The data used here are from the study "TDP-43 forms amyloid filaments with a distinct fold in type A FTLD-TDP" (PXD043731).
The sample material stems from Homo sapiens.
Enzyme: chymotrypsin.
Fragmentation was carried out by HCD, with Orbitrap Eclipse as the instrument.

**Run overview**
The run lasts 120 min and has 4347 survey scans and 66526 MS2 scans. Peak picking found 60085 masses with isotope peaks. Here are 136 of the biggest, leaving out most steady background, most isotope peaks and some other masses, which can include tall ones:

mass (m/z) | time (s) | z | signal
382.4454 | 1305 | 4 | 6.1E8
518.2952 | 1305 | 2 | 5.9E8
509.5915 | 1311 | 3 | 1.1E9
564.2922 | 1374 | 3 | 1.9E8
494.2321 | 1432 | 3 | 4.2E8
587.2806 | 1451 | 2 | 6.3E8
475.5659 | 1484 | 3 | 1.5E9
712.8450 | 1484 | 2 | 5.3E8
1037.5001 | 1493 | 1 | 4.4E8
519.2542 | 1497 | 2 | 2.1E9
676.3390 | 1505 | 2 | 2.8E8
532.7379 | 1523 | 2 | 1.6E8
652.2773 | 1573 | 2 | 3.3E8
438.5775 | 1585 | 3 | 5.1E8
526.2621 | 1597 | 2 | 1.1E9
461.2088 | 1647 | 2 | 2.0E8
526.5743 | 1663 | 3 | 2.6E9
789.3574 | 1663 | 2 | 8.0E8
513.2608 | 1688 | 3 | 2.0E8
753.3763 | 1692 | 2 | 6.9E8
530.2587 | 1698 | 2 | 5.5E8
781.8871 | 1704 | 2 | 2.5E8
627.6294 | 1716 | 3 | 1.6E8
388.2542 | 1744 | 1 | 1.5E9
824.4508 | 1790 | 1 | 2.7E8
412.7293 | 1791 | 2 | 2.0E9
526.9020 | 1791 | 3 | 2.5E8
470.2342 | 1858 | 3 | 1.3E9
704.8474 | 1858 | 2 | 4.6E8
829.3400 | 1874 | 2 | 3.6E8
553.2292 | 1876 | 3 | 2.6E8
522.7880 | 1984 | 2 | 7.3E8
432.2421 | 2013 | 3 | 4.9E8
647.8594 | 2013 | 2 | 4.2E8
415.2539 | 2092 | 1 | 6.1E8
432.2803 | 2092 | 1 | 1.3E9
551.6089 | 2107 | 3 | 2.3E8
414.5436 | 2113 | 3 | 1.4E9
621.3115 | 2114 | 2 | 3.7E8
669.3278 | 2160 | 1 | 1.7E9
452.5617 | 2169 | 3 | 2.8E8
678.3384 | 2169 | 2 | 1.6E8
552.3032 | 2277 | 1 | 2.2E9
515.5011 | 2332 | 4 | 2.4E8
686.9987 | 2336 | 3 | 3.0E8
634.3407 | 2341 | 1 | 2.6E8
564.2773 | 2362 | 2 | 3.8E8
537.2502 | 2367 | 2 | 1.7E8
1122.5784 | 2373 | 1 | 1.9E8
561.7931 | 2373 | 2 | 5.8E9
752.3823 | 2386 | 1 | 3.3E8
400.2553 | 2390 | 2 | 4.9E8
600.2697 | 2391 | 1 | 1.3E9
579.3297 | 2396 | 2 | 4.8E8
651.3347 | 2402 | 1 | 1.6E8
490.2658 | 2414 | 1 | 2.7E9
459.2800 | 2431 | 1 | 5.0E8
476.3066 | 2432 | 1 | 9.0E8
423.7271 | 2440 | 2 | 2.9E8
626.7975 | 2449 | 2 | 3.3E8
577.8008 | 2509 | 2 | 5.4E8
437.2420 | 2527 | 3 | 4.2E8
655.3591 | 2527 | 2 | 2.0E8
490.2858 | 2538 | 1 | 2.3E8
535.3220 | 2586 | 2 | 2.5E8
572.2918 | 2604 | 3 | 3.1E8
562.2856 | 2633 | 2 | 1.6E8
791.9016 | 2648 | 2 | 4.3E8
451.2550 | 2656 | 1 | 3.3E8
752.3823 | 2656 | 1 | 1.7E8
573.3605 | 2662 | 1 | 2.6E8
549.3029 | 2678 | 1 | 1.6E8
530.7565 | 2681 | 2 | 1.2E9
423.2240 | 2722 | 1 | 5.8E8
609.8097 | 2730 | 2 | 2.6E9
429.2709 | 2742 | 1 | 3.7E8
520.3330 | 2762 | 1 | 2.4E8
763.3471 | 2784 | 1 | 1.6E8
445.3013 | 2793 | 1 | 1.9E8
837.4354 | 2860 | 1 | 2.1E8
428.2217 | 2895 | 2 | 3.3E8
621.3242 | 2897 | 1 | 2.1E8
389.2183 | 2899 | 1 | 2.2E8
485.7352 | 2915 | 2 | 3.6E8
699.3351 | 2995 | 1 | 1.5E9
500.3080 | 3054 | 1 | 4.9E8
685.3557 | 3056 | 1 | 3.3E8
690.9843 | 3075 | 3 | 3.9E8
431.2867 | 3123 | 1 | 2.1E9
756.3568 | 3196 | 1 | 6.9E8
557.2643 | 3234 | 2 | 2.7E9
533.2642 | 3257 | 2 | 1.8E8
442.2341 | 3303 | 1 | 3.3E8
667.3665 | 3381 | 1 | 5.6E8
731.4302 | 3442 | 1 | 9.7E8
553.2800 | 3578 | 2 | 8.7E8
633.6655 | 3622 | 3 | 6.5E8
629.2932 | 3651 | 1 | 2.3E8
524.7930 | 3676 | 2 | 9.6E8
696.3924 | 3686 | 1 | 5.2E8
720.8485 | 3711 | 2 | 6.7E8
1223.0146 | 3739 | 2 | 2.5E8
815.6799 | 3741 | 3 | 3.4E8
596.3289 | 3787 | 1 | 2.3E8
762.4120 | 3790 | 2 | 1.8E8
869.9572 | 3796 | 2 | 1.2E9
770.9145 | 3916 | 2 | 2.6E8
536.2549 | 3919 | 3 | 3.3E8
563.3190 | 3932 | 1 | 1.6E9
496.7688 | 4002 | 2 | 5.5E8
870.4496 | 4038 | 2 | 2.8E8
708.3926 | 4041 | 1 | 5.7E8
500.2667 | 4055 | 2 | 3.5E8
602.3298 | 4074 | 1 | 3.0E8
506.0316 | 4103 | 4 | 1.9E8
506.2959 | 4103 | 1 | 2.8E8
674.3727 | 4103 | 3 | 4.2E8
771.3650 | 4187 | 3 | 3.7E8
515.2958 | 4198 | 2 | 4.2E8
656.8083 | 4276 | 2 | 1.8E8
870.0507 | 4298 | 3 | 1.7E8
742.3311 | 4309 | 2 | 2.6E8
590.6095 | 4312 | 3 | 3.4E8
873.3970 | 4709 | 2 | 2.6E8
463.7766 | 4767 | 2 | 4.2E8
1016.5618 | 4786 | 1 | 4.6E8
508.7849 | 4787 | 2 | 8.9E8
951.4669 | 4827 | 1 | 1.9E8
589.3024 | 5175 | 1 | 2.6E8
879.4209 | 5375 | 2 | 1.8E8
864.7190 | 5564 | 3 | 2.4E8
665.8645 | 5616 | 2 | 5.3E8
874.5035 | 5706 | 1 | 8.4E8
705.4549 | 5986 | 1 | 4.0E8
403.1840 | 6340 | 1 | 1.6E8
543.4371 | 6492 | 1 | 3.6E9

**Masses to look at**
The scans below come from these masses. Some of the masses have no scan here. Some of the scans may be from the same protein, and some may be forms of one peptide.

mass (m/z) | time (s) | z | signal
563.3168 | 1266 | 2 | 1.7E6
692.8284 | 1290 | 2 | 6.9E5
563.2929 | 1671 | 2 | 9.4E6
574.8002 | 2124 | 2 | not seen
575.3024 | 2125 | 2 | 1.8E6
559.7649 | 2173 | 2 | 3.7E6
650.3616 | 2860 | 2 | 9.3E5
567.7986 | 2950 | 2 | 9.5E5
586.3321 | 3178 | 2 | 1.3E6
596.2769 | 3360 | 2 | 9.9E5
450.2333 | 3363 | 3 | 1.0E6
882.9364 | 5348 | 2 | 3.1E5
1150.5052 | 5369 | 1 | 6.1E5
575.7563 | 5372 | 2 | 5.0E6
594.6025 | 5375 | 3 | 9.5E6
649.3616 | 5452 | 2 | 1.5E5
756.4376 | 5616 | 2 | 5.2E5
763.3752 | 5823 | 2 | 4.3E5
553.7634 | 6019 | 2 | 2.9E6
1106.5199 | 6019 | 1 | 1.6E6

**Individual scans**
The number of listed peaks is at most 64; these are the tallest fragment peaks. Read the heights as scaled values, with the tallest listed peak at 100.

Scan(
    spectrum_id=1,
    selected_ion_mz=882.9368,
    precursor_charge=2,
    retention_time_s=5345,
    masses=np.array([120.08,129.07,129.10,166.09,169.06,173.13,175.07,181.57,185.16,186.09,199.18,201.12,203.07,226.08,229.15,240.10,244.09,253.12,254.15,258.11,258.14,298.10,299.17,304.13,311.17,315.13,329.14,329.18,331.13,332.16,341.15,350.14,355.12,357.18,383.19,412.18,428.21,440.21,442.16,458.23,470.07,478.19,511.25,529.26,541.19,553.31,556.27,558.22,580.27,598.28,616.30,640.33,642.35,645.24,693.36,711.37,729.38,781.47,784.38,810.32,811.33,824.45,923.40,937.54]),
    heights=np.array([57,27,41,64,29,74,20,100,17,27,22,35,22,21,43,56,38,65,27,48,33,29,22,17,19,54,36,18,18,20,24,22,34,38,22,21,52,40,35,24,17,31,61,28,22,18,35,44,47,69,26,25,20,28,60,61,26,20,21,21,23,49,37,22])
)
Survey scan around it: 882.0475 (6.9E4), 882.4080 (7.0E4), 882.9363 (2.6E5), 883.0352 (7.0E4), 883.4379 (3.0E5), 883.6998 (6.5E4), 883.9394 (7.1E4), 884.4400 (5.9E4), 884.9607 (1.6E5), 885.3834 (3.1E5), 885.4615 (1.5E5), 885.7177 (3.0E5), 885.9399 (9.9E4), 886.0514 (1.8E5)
Matched peaks: 166.09 is y1+, 253.12 is y2+, 810.32 is y7+, 923.40 is y8+, 201.12 is b2+, 258.14 is b3+, 329.18 is b4+, 458.23 is b5+, 529.26 is b6+, 616.30 is b7+, 729.38 is b8+, 350.14 is y3-H2O+, 478.19 is y4-H2O+, 311.17 is b4-H2O+, 440.21 is b5-H2O+, 511.25 is b6-H2O+, 598.28 is b7-H2O+, 711.37 is b8-H2O+, 824.45 is b9-H2O+, 937.54 is b10-H2O+, 173.13 is a2+, 240.10 is int(GAE-H2O), 258.11 is int(GAE), 299.17 is int(LGQ), 315.13 is int(GQE), 329.14 is int(GAEA), 331.13 is int(QDS), 357.18 is int(VGAE), 428.21 is int(LGQE), 120.08 is imm. F
Candidate sequences:
1) TVGAEASIILGQEQDSF | confident, 99%

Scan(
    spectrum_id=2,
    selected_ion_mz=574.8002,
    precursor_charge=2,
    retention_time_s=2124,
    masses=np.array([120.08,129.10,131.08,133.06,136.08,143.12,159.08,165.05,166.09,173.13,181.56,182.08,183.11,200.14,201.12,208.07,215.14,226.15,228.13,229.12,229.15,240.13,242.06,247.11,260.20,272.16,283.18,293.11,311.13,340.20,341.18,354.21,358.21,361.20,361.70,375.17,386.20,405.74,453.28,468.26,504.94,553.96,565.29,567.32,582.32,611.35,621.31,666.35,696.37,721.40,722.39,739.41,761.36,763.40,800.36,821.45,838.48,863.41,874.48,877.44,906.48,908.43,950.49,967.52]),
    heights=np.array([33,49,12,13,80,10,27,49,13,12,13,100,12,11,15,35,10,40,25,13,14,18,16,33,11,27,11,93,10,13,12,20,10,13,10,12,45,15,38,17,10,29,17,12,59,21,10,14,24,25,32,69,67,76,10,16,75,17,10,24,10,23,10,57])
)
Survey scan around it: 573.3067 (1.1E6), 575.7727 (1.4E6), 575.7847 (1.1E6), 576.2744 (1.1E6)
Matched peaks: 182.08 is y1+, 311.13 is y2+, 666.35 is y5+, 763.40 is y6+, 877.44 is y7+, 159.08 is b2+, 272.16 is b3+, 386.20 is b4+, 611.35 is b6+, 739.41 is b7+, 838.48 is b8+, 967.52 is b9+, 293.11 is y2-H2O+, 721.40 is b7-H2O+, 722.39 is b7-NH3+, 361.20 is b7-H2O++, 361.70 is b7-NH3++, 821.45 is b8-NH3+, 950.49 is b9-NH3+, 131.08 is a2+, 358.21 is a4+, 200.14 is int(LN-CO), 201.12 is int(VE-CO), 226.15 is int(PK), 228.13 is int(LN), 229.12 is int(VE), 340.20 is int(NPK), 354.21 is int(PKQ), 453.28 is int(LNPK), 468.26 is int(NPKQ), 582.32 is int(PKQVE), 136.08 is imm. Y
Candidate sequences:
1) TGLNPKQVEY | confident, 99%

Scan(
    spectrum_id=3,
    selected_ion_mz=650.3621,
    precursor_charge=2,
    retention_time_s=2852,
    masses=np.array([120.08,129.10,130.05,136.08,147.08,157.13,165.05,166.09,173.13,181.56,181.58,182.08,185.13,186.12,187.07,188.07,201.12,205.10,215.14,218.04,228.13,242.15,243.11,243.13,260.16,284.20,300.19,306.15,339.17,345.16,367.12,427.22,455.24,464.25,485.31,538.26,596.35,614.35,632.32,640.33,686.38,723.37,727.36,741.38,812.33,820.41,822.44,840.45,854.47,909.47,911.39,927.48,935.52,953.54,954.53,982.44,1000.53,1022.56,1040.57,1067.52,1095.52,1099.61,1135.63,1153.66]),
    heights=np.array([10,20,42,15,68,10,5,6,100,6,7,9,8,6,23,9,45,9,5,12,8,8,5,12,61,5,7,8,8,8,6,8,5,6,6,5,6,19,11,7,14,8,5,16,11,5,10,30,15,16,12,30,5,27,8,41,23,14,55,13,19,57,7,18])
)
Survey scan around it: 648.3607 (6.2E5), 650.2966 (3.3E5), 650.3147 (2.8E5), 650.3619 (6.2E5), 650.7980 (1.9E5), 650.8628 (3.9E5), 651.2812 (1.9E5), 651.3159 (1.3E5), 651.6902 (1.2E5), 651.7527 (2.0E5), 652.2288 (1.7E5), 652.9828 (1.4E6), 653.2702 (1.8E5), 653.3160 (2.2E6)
Matched peaks: 147.08 is y1+, 260.16 is y2+, 686.38 is y6+, 1000.53 is y9+, 1099.61 is y10+, 201.12 is b2+, 300.19 is b3+, 485.31 is b5+, 614.35 is b6+, 840.45 is b8+, 927.48 is b9+, 464.25 is b9++, 1040.57 is b10+, 1153.66 is b11+, 130.05 is y1-NH3+, 242.15 is y2-H2O+, 243.13 is y2-NH3+, 596.35 is b6-H2O+, 822.44 is b8-H2O+, 909.47 is b9-H2O+, 455.24 is b9-H2O++, 1022.56 is b10-H2O+, 1135.63 is b11-H2O+, 173.13 is a2+, 186.12 is int(GK), 427.22 is int(PESI)
Candidate sequences:
1) TVVGKEPESILQ | confident, 99%

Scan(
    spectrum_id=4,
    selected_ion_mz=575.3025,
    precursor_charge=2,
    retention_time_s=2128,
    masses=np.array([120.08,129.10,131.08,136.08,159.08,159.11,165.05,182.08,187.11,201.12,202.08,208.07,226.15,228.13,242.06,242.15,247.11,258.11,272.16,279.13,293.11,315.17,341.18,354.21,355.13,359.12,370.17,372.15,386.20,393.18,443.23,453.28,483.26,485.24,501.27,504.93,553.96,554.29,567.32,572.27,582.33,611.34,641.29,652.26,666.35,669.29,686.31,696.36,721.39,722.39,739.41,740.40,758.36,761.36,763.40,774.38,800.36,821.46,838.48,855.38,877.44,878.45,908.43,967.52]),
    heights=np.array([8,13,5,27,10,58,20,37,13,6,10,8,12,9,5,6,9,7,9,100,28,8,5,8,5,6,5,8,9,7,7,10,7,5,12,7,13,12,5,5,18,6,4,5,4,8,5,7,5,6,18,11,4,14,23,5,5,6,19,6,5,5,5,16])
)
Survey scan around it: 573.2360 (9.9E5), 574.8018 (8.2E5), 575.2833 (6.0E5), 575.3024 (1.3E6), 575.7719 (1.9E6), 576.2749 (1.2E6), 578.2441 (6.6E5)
Matched peaks: 182.08 is y1+, 666.35 is y5+, 763.40 is y6+, 877.44 is y7+, 159.08 is b2+, 272.16 is b3+, 386.20 is b4+, 483.26 is b5+, 739.41 is b7+, 838.48 is b8+, 967.52 is b9+, 293.11 is y2-H2O+, 721.39 is b7-H2O+, 722.39 is b7-NH3+, 821.46 is b8-NH3+, 131.08 is a2+, 354.21 is int(PKQ), 453.28 is int(LNPK), 582.33 is int(PKQVE), 136.08 is imm. Y, 878.45 is y7+ isotope
Candidate sequences:
1) TGLNPKQVEY selected as M+1 | confident, 99%

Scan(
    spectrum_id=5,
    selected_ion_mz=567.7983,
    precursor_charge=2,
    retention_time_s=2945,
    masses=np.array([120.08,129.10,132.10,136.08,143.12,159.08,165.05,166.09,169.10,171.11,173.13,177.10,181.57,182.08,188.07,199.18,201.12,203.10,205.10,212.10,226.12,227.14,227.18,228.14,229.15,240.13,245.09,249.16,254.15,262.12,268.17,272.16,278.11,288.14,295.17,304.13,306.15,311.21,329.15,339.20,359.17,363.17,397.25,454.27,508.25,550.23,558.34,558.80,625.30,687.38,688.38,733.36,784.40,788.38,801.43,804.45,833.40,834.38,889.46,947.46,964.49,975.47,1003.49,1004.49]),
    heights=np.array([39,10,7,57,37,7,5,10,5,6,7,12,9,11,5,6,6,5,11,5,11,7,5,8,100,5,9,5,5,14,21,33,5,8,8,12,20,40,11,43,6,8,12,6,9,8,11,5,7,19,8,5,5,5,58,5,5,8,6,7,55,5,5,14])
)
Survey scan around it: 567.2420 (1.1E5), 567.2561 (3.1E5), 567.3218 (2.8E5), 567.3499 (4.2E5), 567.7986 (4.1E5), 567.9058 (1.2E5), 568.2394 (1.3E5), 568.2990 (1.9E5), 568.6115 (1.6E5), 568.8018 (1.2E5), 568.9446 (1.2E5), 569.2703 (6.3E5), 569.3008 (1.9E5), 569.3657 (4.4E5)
Matched peaks: 132.10 is y1+, 558.34 is y5+, 687.38 is y6+, 801.43 is y7+, 964.49 is y8+, 171.11 is b2+, 733.36 is b6+, 889.46 is b8+, 1003.49 is b9+, 784.40 is y7-NH3+, 947.46 is y8-NH3+, 143.12 is a2+, 558.80 is parent-H2O++, 136.08 is imm. Y
Candidate sequences:
1) GLYNERVGNL | confident, 99%

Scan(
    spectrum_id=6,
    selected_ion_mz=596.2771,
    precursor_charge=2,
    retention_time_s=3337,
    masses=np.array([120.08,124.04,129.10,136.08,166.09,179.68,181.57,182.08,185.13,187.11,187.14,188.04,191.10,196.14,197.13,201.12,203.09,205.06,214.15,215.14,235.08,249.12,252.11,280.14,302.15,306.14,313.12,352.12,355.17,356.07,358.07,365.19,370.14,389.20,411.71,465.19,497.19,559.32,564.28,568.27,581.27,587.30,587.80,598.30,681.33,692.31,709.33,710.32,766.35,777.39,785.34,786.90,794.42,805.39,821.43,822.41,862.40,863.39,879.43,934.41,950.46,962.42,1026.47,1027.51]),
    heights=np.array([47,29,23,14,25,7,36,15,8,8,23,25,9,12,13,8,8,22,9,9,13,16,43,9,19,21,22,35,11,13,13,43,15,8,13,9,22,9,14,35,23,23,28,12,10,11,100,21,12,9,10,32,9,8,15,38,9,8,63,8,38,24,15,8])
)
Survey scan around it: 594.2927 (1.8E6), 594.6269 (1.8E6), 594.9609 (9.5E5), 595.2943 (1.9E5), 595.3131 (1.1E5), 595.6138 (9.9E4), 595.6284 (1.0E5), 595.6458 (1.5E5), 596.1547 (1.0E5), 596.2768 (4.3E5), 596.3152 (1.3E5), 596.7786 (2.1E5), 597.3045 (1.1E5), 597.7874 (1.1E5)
Matched peaks: 166.09 is y1+, 313.12 is y2+, 370.14 is y3+, 252.11 is b2+, 365.19 is b3+, 581.27 is b5+, 709.33 is b6+, 355.17 is b6++, 822.41 is b7+, 411.71 is b7++, 879.43 is b8+, 1026.47 is b9+, 249.12 is y2-CH4SO+, 306.14 is y3-CH4SO+, 235.08 is b2-NH3+, 805.39 is b7-NH3+, 862.40 is b8-NH3+, 681.33 is a6+, 564.28 is parent-CH4SO++, 120.08 is imm. F
Candidate sequences:
1) NHITDQIGM(ox)F | confident, 99%

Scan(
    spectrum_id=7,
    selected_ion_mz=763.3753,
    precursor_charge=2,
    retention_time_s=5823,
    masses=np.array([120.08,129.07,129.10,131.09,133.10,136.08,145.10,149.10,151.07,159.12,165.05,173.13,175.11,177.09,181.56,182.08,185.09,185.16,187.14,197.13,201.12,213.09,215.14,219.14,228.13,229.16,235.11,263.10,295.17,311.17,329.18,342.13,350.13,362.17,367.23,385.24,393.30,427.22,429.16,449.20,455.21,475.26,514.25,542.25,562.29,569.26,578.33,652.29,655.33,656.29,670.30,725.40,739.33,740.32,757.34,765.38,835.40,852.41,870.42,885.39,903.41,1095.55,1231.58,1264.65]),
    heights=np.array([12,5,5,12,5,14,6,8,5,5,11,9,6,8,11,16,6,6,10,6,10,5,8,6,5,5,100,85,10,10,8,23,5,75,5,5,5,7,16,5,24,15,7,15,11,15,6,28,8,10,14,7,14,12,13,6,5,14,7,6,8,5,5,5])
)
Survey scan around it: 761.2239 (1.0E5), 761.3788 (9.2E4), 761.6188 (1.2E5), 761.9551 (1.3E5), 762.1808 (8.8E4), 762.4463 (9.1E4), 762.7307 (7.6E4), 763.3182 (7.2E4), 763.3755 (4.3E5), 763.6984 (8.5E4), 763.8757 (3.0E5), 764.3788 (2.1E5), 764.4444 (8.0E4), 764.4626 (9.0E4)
Matched peaks: 182.08 is y1+, 295.17 is y2+, 263.10 is b2+, 362.17 is b3+, 475.26 is b4+, 562.29 is b5+, 903.41 is b8+, 1231.58 is b11+, 885.39 is b8-H2O+, 235.11 is a2+, 173.13 is int(LS-CO), 185.09 is int(SP), 187.14 is int(TI-CO), 197.13 is int(TI-H2O), 201.12 is int(LS), 213.09 is int(PD), 215.14 is int(TI), 228.13 is int(IN), 311.17 is int(INT-H2O), 329.18 is int(INT), 342.13 is int(PDE), 429.16 is int(SPDE), 455.21 is int(PDEI), 569.26 is int(PDEIN), 670.30 is int(PDEINT), 120.08 is imm. F, 136.08 is imm. Y
Candidate sequences:
1) DFVLSPDEINTIY | confident, 99%

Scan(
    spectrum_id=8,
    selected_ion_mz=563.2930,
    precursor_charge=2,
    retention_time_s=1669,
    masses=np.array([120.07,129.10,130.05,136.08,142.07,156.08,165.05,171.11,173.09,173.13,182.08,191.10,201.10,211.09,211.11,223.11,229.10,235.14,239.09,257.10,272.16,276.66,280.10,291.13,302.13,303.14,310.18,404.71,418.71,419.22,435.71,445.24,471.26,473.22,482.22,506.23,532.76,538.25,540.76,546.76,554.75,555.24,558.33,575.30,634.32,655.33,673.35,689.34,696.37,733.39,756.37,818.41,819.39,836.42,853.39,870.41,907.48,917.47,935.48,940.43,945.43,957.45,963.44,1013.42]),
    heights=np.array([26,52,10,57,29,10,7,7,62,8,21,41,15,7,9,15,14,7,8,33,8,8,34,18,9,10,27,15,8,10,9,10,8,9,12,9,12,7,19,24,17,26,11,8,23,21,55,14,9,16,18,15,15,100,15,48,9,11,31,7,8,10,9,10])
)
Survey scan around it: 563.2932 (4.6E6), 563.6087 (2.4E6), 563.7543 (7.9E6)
Matched peaks: 120.07 is y1+, 191.10 is y2+, 445.24 is b4+, 558.33 is b5+, 673.35 is b6+, 836.42 is b7+, 418.71 is b7++, 935.48 is b8+, 173.09 is y2-H2O+, 272.16 is y3-H2O+, 818.41 is b7-H2O+, 819.39 is b7-NH3+, 917.47 is b8-H2O+, 471.26 is int(KNLD), 506.23 is int(NLDY), 136.08 is imm. Y
Candidate sequences:
1) TTKNLDYVAT | confident, 99%

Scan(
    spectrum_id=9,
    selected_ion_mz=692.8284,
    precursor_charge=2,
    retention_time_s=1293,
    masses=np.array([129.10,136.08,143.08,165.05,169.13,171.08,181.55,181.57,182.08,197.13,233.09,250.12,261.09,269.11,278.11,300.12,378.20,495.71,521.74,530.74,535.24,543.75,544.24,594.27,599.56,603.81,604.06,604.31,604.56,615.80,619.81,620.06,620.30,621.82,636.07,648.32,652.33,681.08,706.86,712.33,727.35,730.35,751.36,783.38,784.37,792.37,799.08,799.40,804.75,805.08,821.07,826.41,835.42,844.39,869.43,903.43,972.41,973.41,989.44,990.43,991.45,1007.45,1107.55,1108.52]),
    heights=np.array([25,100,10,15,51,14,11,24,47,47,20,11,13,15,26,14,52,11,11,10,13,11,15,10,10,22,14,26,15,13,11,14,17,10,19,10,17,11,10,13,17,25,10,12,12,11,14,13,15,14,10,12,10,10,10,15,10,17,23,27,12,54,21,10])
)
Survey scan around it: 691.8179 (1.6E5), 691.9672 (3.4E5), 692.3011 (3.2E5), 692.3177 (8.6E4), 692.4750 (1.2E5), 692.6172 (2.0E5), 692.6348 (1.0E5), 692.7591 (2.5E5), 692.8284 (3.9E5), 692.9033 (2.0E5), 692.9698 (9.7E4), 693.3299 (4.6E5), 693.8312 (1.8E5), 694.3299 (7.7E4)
Matched peaks: 182.08 is y1+, 378.20 is y3+, 835.42 is y7+, 1107.55 is y10+, 278.11 is b2+, 792.37 is b7+, 1007.45 is b9+, 261.09 is b2-NH3+, 989.44 is b9-H2O+, 990.43 is b9-NH3+, 495.71 is b9-NH3++, 543.75 is b10-H2O++, 544.24 is b10-NH3++, 250.12 is a2+, 136.08 is imm. Y
Candidate sequences:
1) YNGTNNKNTPVY | probable, 90%

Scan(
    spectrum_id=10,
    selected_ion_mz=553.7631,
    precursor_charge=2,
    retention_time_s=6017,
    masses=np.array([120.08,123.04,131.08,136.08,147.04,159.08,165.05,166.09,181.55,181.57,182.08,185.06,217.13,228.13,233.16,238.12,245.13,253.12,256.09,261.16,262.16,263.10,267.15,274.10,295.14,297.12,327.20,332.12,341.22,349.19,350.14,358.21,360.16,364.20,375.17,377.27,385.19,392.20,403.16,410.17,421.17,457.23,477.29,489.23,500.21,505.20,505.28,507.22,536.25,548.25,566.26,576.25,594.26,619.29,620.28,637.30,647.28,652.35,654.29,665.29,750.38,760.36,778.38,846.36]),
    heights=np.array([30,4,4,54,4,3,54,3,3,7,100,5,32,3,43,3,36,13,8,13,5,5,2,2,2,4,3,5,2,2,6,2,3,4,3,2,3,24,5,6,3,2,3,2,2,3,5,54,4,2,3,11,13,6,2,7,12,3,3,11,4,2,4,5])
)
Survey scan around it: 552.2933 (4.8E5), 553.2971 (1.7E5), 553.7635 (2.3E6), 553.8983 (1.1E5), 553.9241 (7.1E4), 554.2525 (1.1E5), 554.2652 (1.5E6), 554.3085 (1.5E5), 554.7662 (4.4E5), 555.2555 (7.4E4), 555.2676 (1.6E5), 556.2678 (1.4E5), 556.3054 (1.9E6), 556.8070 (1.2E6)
Matched peaks: 182.08 is y1+, 253.12 is y2+, 846.36 is y7+, 261.16 is b2+, 358.21 is b3+, 505.28 is b4+, 652.35 is b5+, 233.16 is a2+, 477.29 is a4+, 256.09 is int(DSA-H2O), 274.10 is int(DSA), 332.12 is int(FDS-H2O), 350.14 is int(FDS), 392.20 is int(FPF), 410.17 is int(FFD), 421.17 is int(FDSA), 507.22 is int(PFFD), 594.26 is int(PFFDS), 665.29 is int(PFFDSA), 120.08 is imm. F, 136.08 is imm. Y
Candidate sequences:
1) LFPFFDSAY | probable, 95%

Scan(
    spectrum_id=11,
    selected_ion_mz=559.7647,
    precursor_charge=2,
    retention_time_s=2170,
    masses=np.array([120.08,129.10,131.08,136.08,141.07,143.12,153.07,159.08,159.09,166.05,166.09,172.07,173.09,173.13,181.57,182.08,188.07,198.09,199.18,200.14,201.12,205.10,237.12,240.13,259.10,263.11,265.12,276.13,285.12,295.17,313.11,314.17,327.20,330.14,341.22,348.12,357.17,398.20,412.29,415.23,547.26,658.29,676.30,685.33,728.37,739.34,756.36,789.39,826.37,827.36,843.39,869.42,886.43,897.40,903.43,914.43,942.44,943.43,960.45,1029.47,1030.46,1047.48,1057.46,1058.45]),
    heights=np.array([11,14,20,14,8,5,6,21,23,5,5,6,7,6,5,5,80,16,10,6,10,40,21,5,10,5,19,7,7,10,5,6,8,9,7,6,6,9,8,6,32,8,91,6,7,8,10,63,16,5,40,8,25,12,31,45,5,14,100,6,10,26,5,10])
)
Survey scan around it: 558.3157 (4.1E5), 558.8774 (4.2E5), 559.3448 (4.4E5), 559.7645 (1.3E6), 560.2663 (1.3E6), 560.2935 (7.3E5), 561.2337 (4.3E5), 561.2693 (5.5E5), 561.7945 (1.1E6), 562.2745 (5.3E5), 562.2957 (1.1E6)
Matched peaks: 205.10 is y1+, 276.13 is y2+, 547.26 is y4+, 676.30 is y5+, 789.39 is y6+, 903.43 is y7+, 960.45 is y8+, 1047.48 is y9+, 159.08 is b2+, 330.14 is b4+, 728.37 is b7+, 843.39 is b8+, 914.43 is b9+, 658.29 is y5-H2O+, 942.44 is y8-H2O+, 943.43 is y8-NH3+, 1029.47 is y9-H2O+, 1030.46 is y9-NH3+, 141.07 is b2-H2O+, 198.09 is b3-H2O+, 313.11 is b4-NH3+, 826.37 is b8-NH3+, 897.40 is b9-NH3+, 131.08 is a2+, 886.43 is a9+, 172.07 is int(GN), 259.10 is int(SGN), 357.17 is int(NLE), 159.09 is imm. W
Candidate sequences:
1) ASGNLERDAW | confident, 99%

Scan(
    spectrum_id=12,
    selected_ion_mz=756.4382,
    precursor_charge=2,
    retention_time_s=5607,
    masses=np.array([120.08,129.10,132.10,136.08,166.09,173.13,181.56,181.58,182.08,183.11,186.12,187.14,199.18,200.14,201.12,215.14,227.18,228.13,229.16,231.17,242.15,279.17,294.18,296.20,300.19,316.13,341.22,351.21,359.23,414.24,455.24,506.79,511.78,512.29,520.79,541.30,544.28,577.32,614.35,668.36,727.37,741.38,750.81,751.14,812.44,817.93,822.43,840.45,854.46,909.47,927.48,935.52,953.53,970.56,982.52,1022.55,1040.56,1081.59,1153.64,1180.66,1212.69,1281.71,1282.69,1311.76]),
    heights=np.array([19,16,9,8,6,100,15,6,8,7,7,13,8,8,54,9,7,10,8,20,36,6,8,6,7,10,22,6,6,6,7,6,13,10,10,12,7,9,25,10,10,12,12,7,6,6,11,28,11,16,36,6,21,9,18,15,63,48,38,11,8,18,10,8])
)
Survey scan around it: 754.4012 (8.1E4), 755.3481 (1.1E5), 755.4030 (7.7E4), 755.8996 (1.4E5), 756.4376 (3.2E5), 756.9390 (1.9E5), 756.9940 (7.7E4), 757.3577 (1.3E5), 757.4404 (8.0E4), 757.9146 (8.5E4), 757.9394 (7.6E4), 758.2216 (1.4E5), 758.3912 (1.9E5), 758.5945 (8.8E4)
Relative to scan 3, the neutral mass is about 212.15 Da heavier. The peaks in common include scan 3's b2+, b3+, b6+, b8+, b9+, b10+ and b11+. Moved by the same mass: scan 3's y1+ to 359.23 (y3+ here), y9+ to 1212.69 (y11+ here), y10+ to 1311.76 (y12+ here).
Matched peaks: 132.10 is y1+, 231.17 is y2+, 359.23 is y3+, 1212.69 is y11+, 1311.76 is y12+, 201.12 is b2+, 300.19 is b3+, 614.35 is b6+, 840.45 is b8+, 927.48 is b9+, 1040.56 is b10+, 520.79 is b10++, 1153.64 is b11+, 577.32 is b11++, 1281.71 is b12+, 341.22 is y3-H2O+, 183.11 is b2-H2O+, 822.43 is b8-H2O+, 909.47 is b9-H2O+, 455.24 is b9-H2O++, 1022.55 is b10-H2O+, 511.78 is b10-H2O++, 173.13 is a2+, 186.12 is int(GK), 199.18 is int(IL-CO), 200.14 is int(QV-CO), 227.18 is int(IL), 228.13 is int(QV), 242.15 is int(LQ), 414.24 is int(VGKE), 668.36 is int(PESILQ)
Candidate sequences:
1) TVVGKEPESILQVL | confident, 99%

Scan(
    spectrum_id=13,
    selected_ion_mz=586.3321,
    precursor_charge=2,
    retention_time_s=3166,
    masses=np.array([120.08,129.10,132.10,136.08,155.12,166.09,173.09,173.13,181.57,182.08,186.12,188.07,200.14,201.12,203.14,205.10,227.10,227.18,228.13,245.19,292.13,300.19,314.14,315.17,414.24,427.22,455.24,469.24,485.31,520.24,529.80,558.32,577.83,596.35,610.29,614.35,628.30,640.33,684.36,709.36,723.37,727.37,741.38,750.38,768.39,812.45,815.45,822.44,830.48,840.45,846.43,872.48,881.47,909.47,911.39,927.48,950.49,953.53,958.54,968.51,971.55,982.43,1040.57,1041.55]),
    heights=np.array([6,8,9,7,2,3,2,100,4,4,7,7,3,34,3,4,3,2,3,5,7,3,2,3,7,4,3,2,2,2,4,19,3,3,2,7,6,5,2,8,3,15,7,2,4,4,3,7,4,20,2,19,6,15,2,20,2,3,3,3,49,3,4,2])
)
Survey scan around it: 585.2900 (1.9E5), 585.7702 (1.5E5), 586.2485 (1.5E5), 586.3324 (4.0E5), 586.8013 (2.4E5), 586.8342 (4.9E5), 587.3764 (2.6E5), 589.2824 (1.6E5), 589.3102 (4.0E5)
Relative to scan 3, the neutral mass is about 128.06 Da lighter. The peaks in common include scan 3's b2+, b3+, b5+, b6+, b8+, b9+ and b10+. Shifted by that mass: scan 3's y2+ to 132.10 (y1+ here), y6+ to 558.32 (y5+ here), y9+ to 872.48 (y8+ here), y10+ to 971.55 (y9+ here).
Matched peaks: 132.10 is y1+, 245.19 is y2+, 558.32 is y5+, 815.45 is y7+, 872.48 is y8+, 971.55 is y9+, 201.12 is b2+, 300.19 is b3+, 485.31 is b5+, 614.35 is b6+, 840.45 is b8+, 927.48 is b9+, 1040.57 is b10+, 227.18 is y2-H2O+, 953.53 is y9-H2O+, 596.35 is b6-H2O+, 822.44 is b8-H2O+, 909.47 is b9-H2O+, 455.24 is b9-H2O++, 173.13 is a2+, 812.45 is a8+, 186.12 is int(GK), 227.10 is int(EP), 314.14 is int(PES), 315.17 is int(GKE), 414.24 is int(VGKE), 427.22 is int(PESI)
Candidate sequences:
1) TVVGKEPESIL | confident, 99%

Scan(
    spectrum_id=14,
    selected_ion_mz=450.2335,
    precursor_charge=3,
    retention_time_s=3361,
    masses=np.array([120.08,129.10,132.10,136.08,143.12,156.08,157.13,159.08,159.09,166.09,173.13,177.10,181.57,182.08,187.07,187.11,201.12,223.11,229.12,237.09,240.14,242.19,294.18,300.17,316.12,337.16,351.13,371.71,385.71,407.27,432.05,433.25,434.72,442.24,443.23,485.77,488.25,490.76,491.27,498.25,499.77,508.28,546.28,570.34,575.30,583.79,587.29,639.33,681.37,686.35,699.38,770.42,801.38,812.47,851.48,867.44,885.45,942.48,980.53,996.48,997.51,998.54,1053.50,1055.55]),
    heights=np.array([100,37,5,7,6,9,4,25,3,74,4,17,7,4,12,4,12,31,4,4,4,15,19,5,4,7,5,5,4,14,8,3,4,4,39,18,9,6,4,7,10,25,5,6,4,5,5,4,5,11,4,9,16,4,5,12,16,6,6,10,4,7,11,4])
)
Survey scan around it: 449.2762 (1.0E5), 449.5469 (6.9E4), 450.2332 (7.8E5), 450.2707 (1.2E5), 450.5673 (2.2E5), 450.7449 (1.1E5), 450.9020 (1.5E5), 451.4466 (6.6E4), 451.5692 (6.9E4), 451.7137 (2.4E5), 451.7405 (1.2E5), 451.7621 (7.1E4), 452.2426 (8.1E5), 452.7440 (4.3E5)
Matched peaks: 166.09 is y1+, 223.11 is y2+, 187.07 is b2+, 316.12 is b3+, 770.42 is b7+, 385.71 is b7++, 885.45 is b8+, 443.23 is b8++, 998.54 is b9+, 499.77 is b9++, 508.28 is y9-H2O++, 639.33 is b6-H2O+, 867.44 is b8-H2O+, 434.72 is b8-NH3++, 980.53 is b9-H2O+, 490.76 is b9-H2O++, 583.79 is b11-NH3++, 159.08 is a2+, 201.12 is int(LD-CO), 229.12 is int(LD), 442.24 is int(RGLD), 120.08 is imm. F
Candidate sequences:
1) DAEKRGLDLQGF | confident, 99%

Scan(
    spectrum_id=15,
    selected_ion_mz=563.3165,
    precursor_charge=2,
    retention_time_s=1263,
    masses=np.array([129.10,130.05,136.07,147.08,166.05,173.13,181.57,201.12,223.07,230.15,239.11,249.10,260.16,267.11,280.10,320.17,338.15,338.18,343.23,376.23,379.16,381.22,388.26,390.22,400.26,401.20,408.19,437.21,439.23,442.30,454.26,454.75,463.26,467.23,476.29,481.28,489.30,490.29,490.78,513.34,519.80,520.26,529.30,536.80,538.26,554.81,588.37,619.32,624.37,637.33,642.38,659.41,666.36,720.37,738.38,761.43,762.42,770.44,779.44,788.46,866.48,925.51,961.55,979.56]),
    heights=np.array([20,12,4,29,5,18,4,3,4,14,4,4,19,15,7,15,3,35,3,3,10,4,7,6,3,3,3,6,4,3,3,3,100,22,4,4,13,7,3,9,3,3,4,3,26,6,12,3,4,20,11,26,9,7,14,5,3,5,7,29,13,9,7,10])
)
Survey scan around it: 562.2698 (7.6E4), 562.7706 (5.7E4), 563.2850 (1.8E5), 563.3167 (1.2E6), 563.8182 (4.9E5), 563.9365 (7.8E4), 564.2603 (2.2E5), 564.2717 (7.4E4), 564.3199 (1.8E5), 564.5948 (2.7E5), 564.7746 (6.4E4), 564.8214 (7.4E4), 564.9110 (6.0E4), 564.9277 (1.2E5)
Matched peaks: 147.08 is y1+, 260.16 is y2+, 388.26 is y3+, 489.30 is y4+, 588.37 is y5+, 659.41 is y6+, 788.46 is y7+, 925.51 is y8+, 463.26 is y8++, 519.80 is y9++, 201.12 is b2+, 338.18 is b3+, 467.23 is b4+, 538.26 is b5+, 637.33 is b6+, 738.38 is b7+, 866.48 is b8+, 979.56 is b9+, 130.05 is y1-NH3+, 642.38 is y6-NH3+, 770.44 is y7-H2O+, 454.26 is y8-H2O++, 454.75 is y8-NH3++, 320.17 is b3-H2O+, 520.26 is b5-H2O+, 619.32 is b6-H2O+, 720.37 is b7-H2O+, 961.55 is b9-H2O+, 481.28 is b9-H2O++, 173.13 is a2+, 439.23 is a4+, 554.81 is parent-NH3++, 230.15 is int(TK), 239.11 is int(HE-CO), 249.10 is int(HE-H2O), 267.11 is int(HE), 338.15 is int(HEA), 343.23 is int(TKI), 400.26 is int(AVTK), 401.20 is int(EAVT), 437.21 is int(HEAV), 442.30 is int(VTKI)
Candidate sequences:
1) SIHEAVTKIQ | confident, 99%

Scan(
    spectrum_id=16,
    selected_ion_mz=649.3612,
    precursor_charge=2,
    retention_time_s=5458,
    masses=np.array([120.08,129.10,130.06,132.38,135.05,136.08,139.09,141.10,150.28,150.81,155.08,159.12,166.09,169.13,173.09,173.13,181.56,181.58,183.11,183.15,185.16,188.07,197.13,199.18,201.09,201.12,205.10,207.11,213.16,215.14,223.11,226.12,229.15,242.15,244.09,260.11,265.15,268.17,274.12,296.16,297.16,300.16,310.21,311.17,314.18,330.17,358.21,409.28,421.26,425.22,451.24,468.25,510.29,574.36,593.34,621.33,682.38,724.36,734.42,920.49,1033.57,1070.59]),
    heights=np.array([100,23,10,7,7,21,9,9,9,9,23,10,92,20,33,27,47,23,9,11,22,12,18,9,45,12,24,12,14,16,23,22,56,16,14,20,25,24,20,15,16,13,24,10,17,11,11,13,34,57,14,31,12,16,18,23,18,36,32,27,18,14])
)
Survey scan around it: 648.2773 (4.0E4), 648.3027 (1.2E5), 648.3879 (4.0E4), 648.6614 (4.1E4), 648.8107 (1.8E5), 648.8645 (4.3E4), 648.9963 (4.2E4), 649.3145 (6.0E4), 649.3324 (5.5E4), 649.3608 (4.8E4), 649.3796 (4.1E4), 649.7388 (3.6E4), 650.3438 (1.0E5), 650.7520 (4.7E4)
Matched peaks: 166.09 is y1+, 265.15 is y2+, 574.36 is y5+, 201.09 is b2+, 300.16 is b3+, 724.36 is b7+, 920.49 is b9+, 1033.57 is b10+, 173.09 is a2+, 310.21 is int(PVL), 409.28 is int(PVLV), 425.22 is int(PQAQ), 621.33 is int(PQAQPV), 120.08 is imm. F
Candidate sequences:
1) AEVPQAQPVLVF | confident, 99%

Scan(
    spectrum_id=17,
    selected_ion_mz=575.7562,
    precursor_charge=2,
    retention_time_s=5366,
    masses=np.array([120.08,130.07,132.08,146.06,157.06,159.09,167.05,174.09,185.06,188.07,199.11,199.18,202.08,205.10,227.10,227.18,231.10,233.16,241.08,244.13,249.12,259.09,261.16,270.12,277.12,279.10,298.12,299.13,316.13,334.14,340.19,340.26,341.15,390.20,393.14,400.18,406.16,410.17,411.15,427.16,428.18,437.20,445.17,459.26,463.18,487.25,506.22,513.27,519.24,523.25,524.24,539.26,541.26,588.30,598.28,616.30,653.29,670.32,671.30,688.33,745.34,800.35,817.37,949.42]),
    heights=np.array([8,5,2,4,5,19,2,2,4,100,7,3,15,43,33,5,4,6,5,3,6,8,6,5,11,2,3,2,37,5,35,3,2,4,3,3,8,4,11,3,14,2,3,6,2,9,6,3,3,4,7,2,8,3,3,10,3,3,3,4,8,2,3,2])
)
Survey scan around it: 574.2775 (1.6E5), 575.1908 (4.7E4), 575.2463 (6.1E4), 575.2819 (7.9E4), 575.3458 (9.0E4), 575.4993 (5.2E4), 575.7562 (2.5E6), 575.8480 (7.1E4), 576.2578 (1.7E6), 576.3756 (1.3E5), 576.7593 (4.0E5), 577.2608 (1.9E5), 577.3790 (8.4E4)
Matched peaks: 205.10 is y1+, 334.14 is y2+, 463.18 is y3+, 949.42 is y7+, 202.08 is b2+, 299.13 is b3+, 428.18 is b4+, 541.26 is b5+, 688.33 is b6+, 817.37 is b7+, 316.13 is y2-H2O+, 445.17 is y3-H2O+, 185.06 is b2-NH3+, 410.17 is b4-H2O+, 411.15 is b4-NH3+, 523.25 is b5-H2O+, 524.24 is b5-NH3+, 670.32 is b6-H2O+, 671.30 is b6-NH3+, 800.35 is b7-NH3+, 174.09 is a2+, 400.18 is a4+, 513.27 is a5+, 340.19 is int(PEL), 341.15 is int(NPE), 390.20 is int(ELF), 406.16 is int(FEE), 487.25 is int(PELF), 519.24 is int(ELFE), 616.30 is int(PELFE), 745.34 is int(PELFEE), 120.08 is imm. F, 159.09 is imm. W
Candidate sequences:
1) SNPELFEEW | confident, 99%

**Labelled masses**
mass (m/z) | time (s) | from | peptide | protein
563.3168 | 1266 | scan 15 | SIHEAVTKIQ | GOT1
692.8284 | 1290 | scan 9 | YNGTNNKNTPVY | GOT1
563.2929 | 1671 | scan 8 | TTKNLDYVAT | GOT1
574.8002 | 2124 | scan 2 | TGLNPKQVEY | GOT1
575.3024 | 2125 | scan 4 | TGLNPKQVEY selected as M+1 | GOT1
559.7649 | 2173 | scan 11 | ASGNLERDAW | GOT1
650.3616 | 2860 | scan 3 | TVVGKEPESILQ | GOT1
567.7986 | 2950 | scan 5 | GLYNERVGNL | GOT1
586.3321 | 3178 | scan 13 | TVVGKEPESIL | GOT1
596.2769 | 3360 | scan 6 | NHITDQIGM(ox)F | GOT1
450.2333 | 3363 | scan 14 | DAEKRGLDLQGF | GOT1
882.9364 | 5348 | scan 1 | TVGAEASIILGQEQDSF | CRP
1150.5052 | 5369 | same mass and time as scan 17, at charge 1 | SNPELFEEW | GOT1
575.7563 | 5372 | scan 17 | SNPELFEEW | GOT1
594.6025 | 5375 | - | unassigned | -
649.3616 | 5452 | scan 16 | AEVPQAQPVLVF | GOT1
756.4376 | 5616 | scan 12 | TVVGKEPESILQVL | GOT1
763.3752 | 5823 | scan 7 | DFVLSPDEINTIY | CRP
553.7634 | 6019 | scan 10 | LFPFFDSAY | GOT1
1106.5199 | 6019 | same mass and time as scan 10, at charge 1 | LFPFFDSAY | GOT1

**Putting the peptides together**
- Scans 1 and 7: 2 peptides of C-reactive protein (CRP, P02741). These scans cover residues 144-160 and 181-193 of its 224 residues.
- Scans 2, 3, 4, 5, 6, 8, 9, 10, 11, 12, 13, 14, 15, 16 and 17: 14 peptides of Aspartate aminotransferase, cytoplasmic (GOT1, P17174). These scans cover residues 8-19, 124-135, 163-174, 218-226, 230-239, 262-285, 312-320, 352-361, 364-373 and 394-413 of its 413 residues.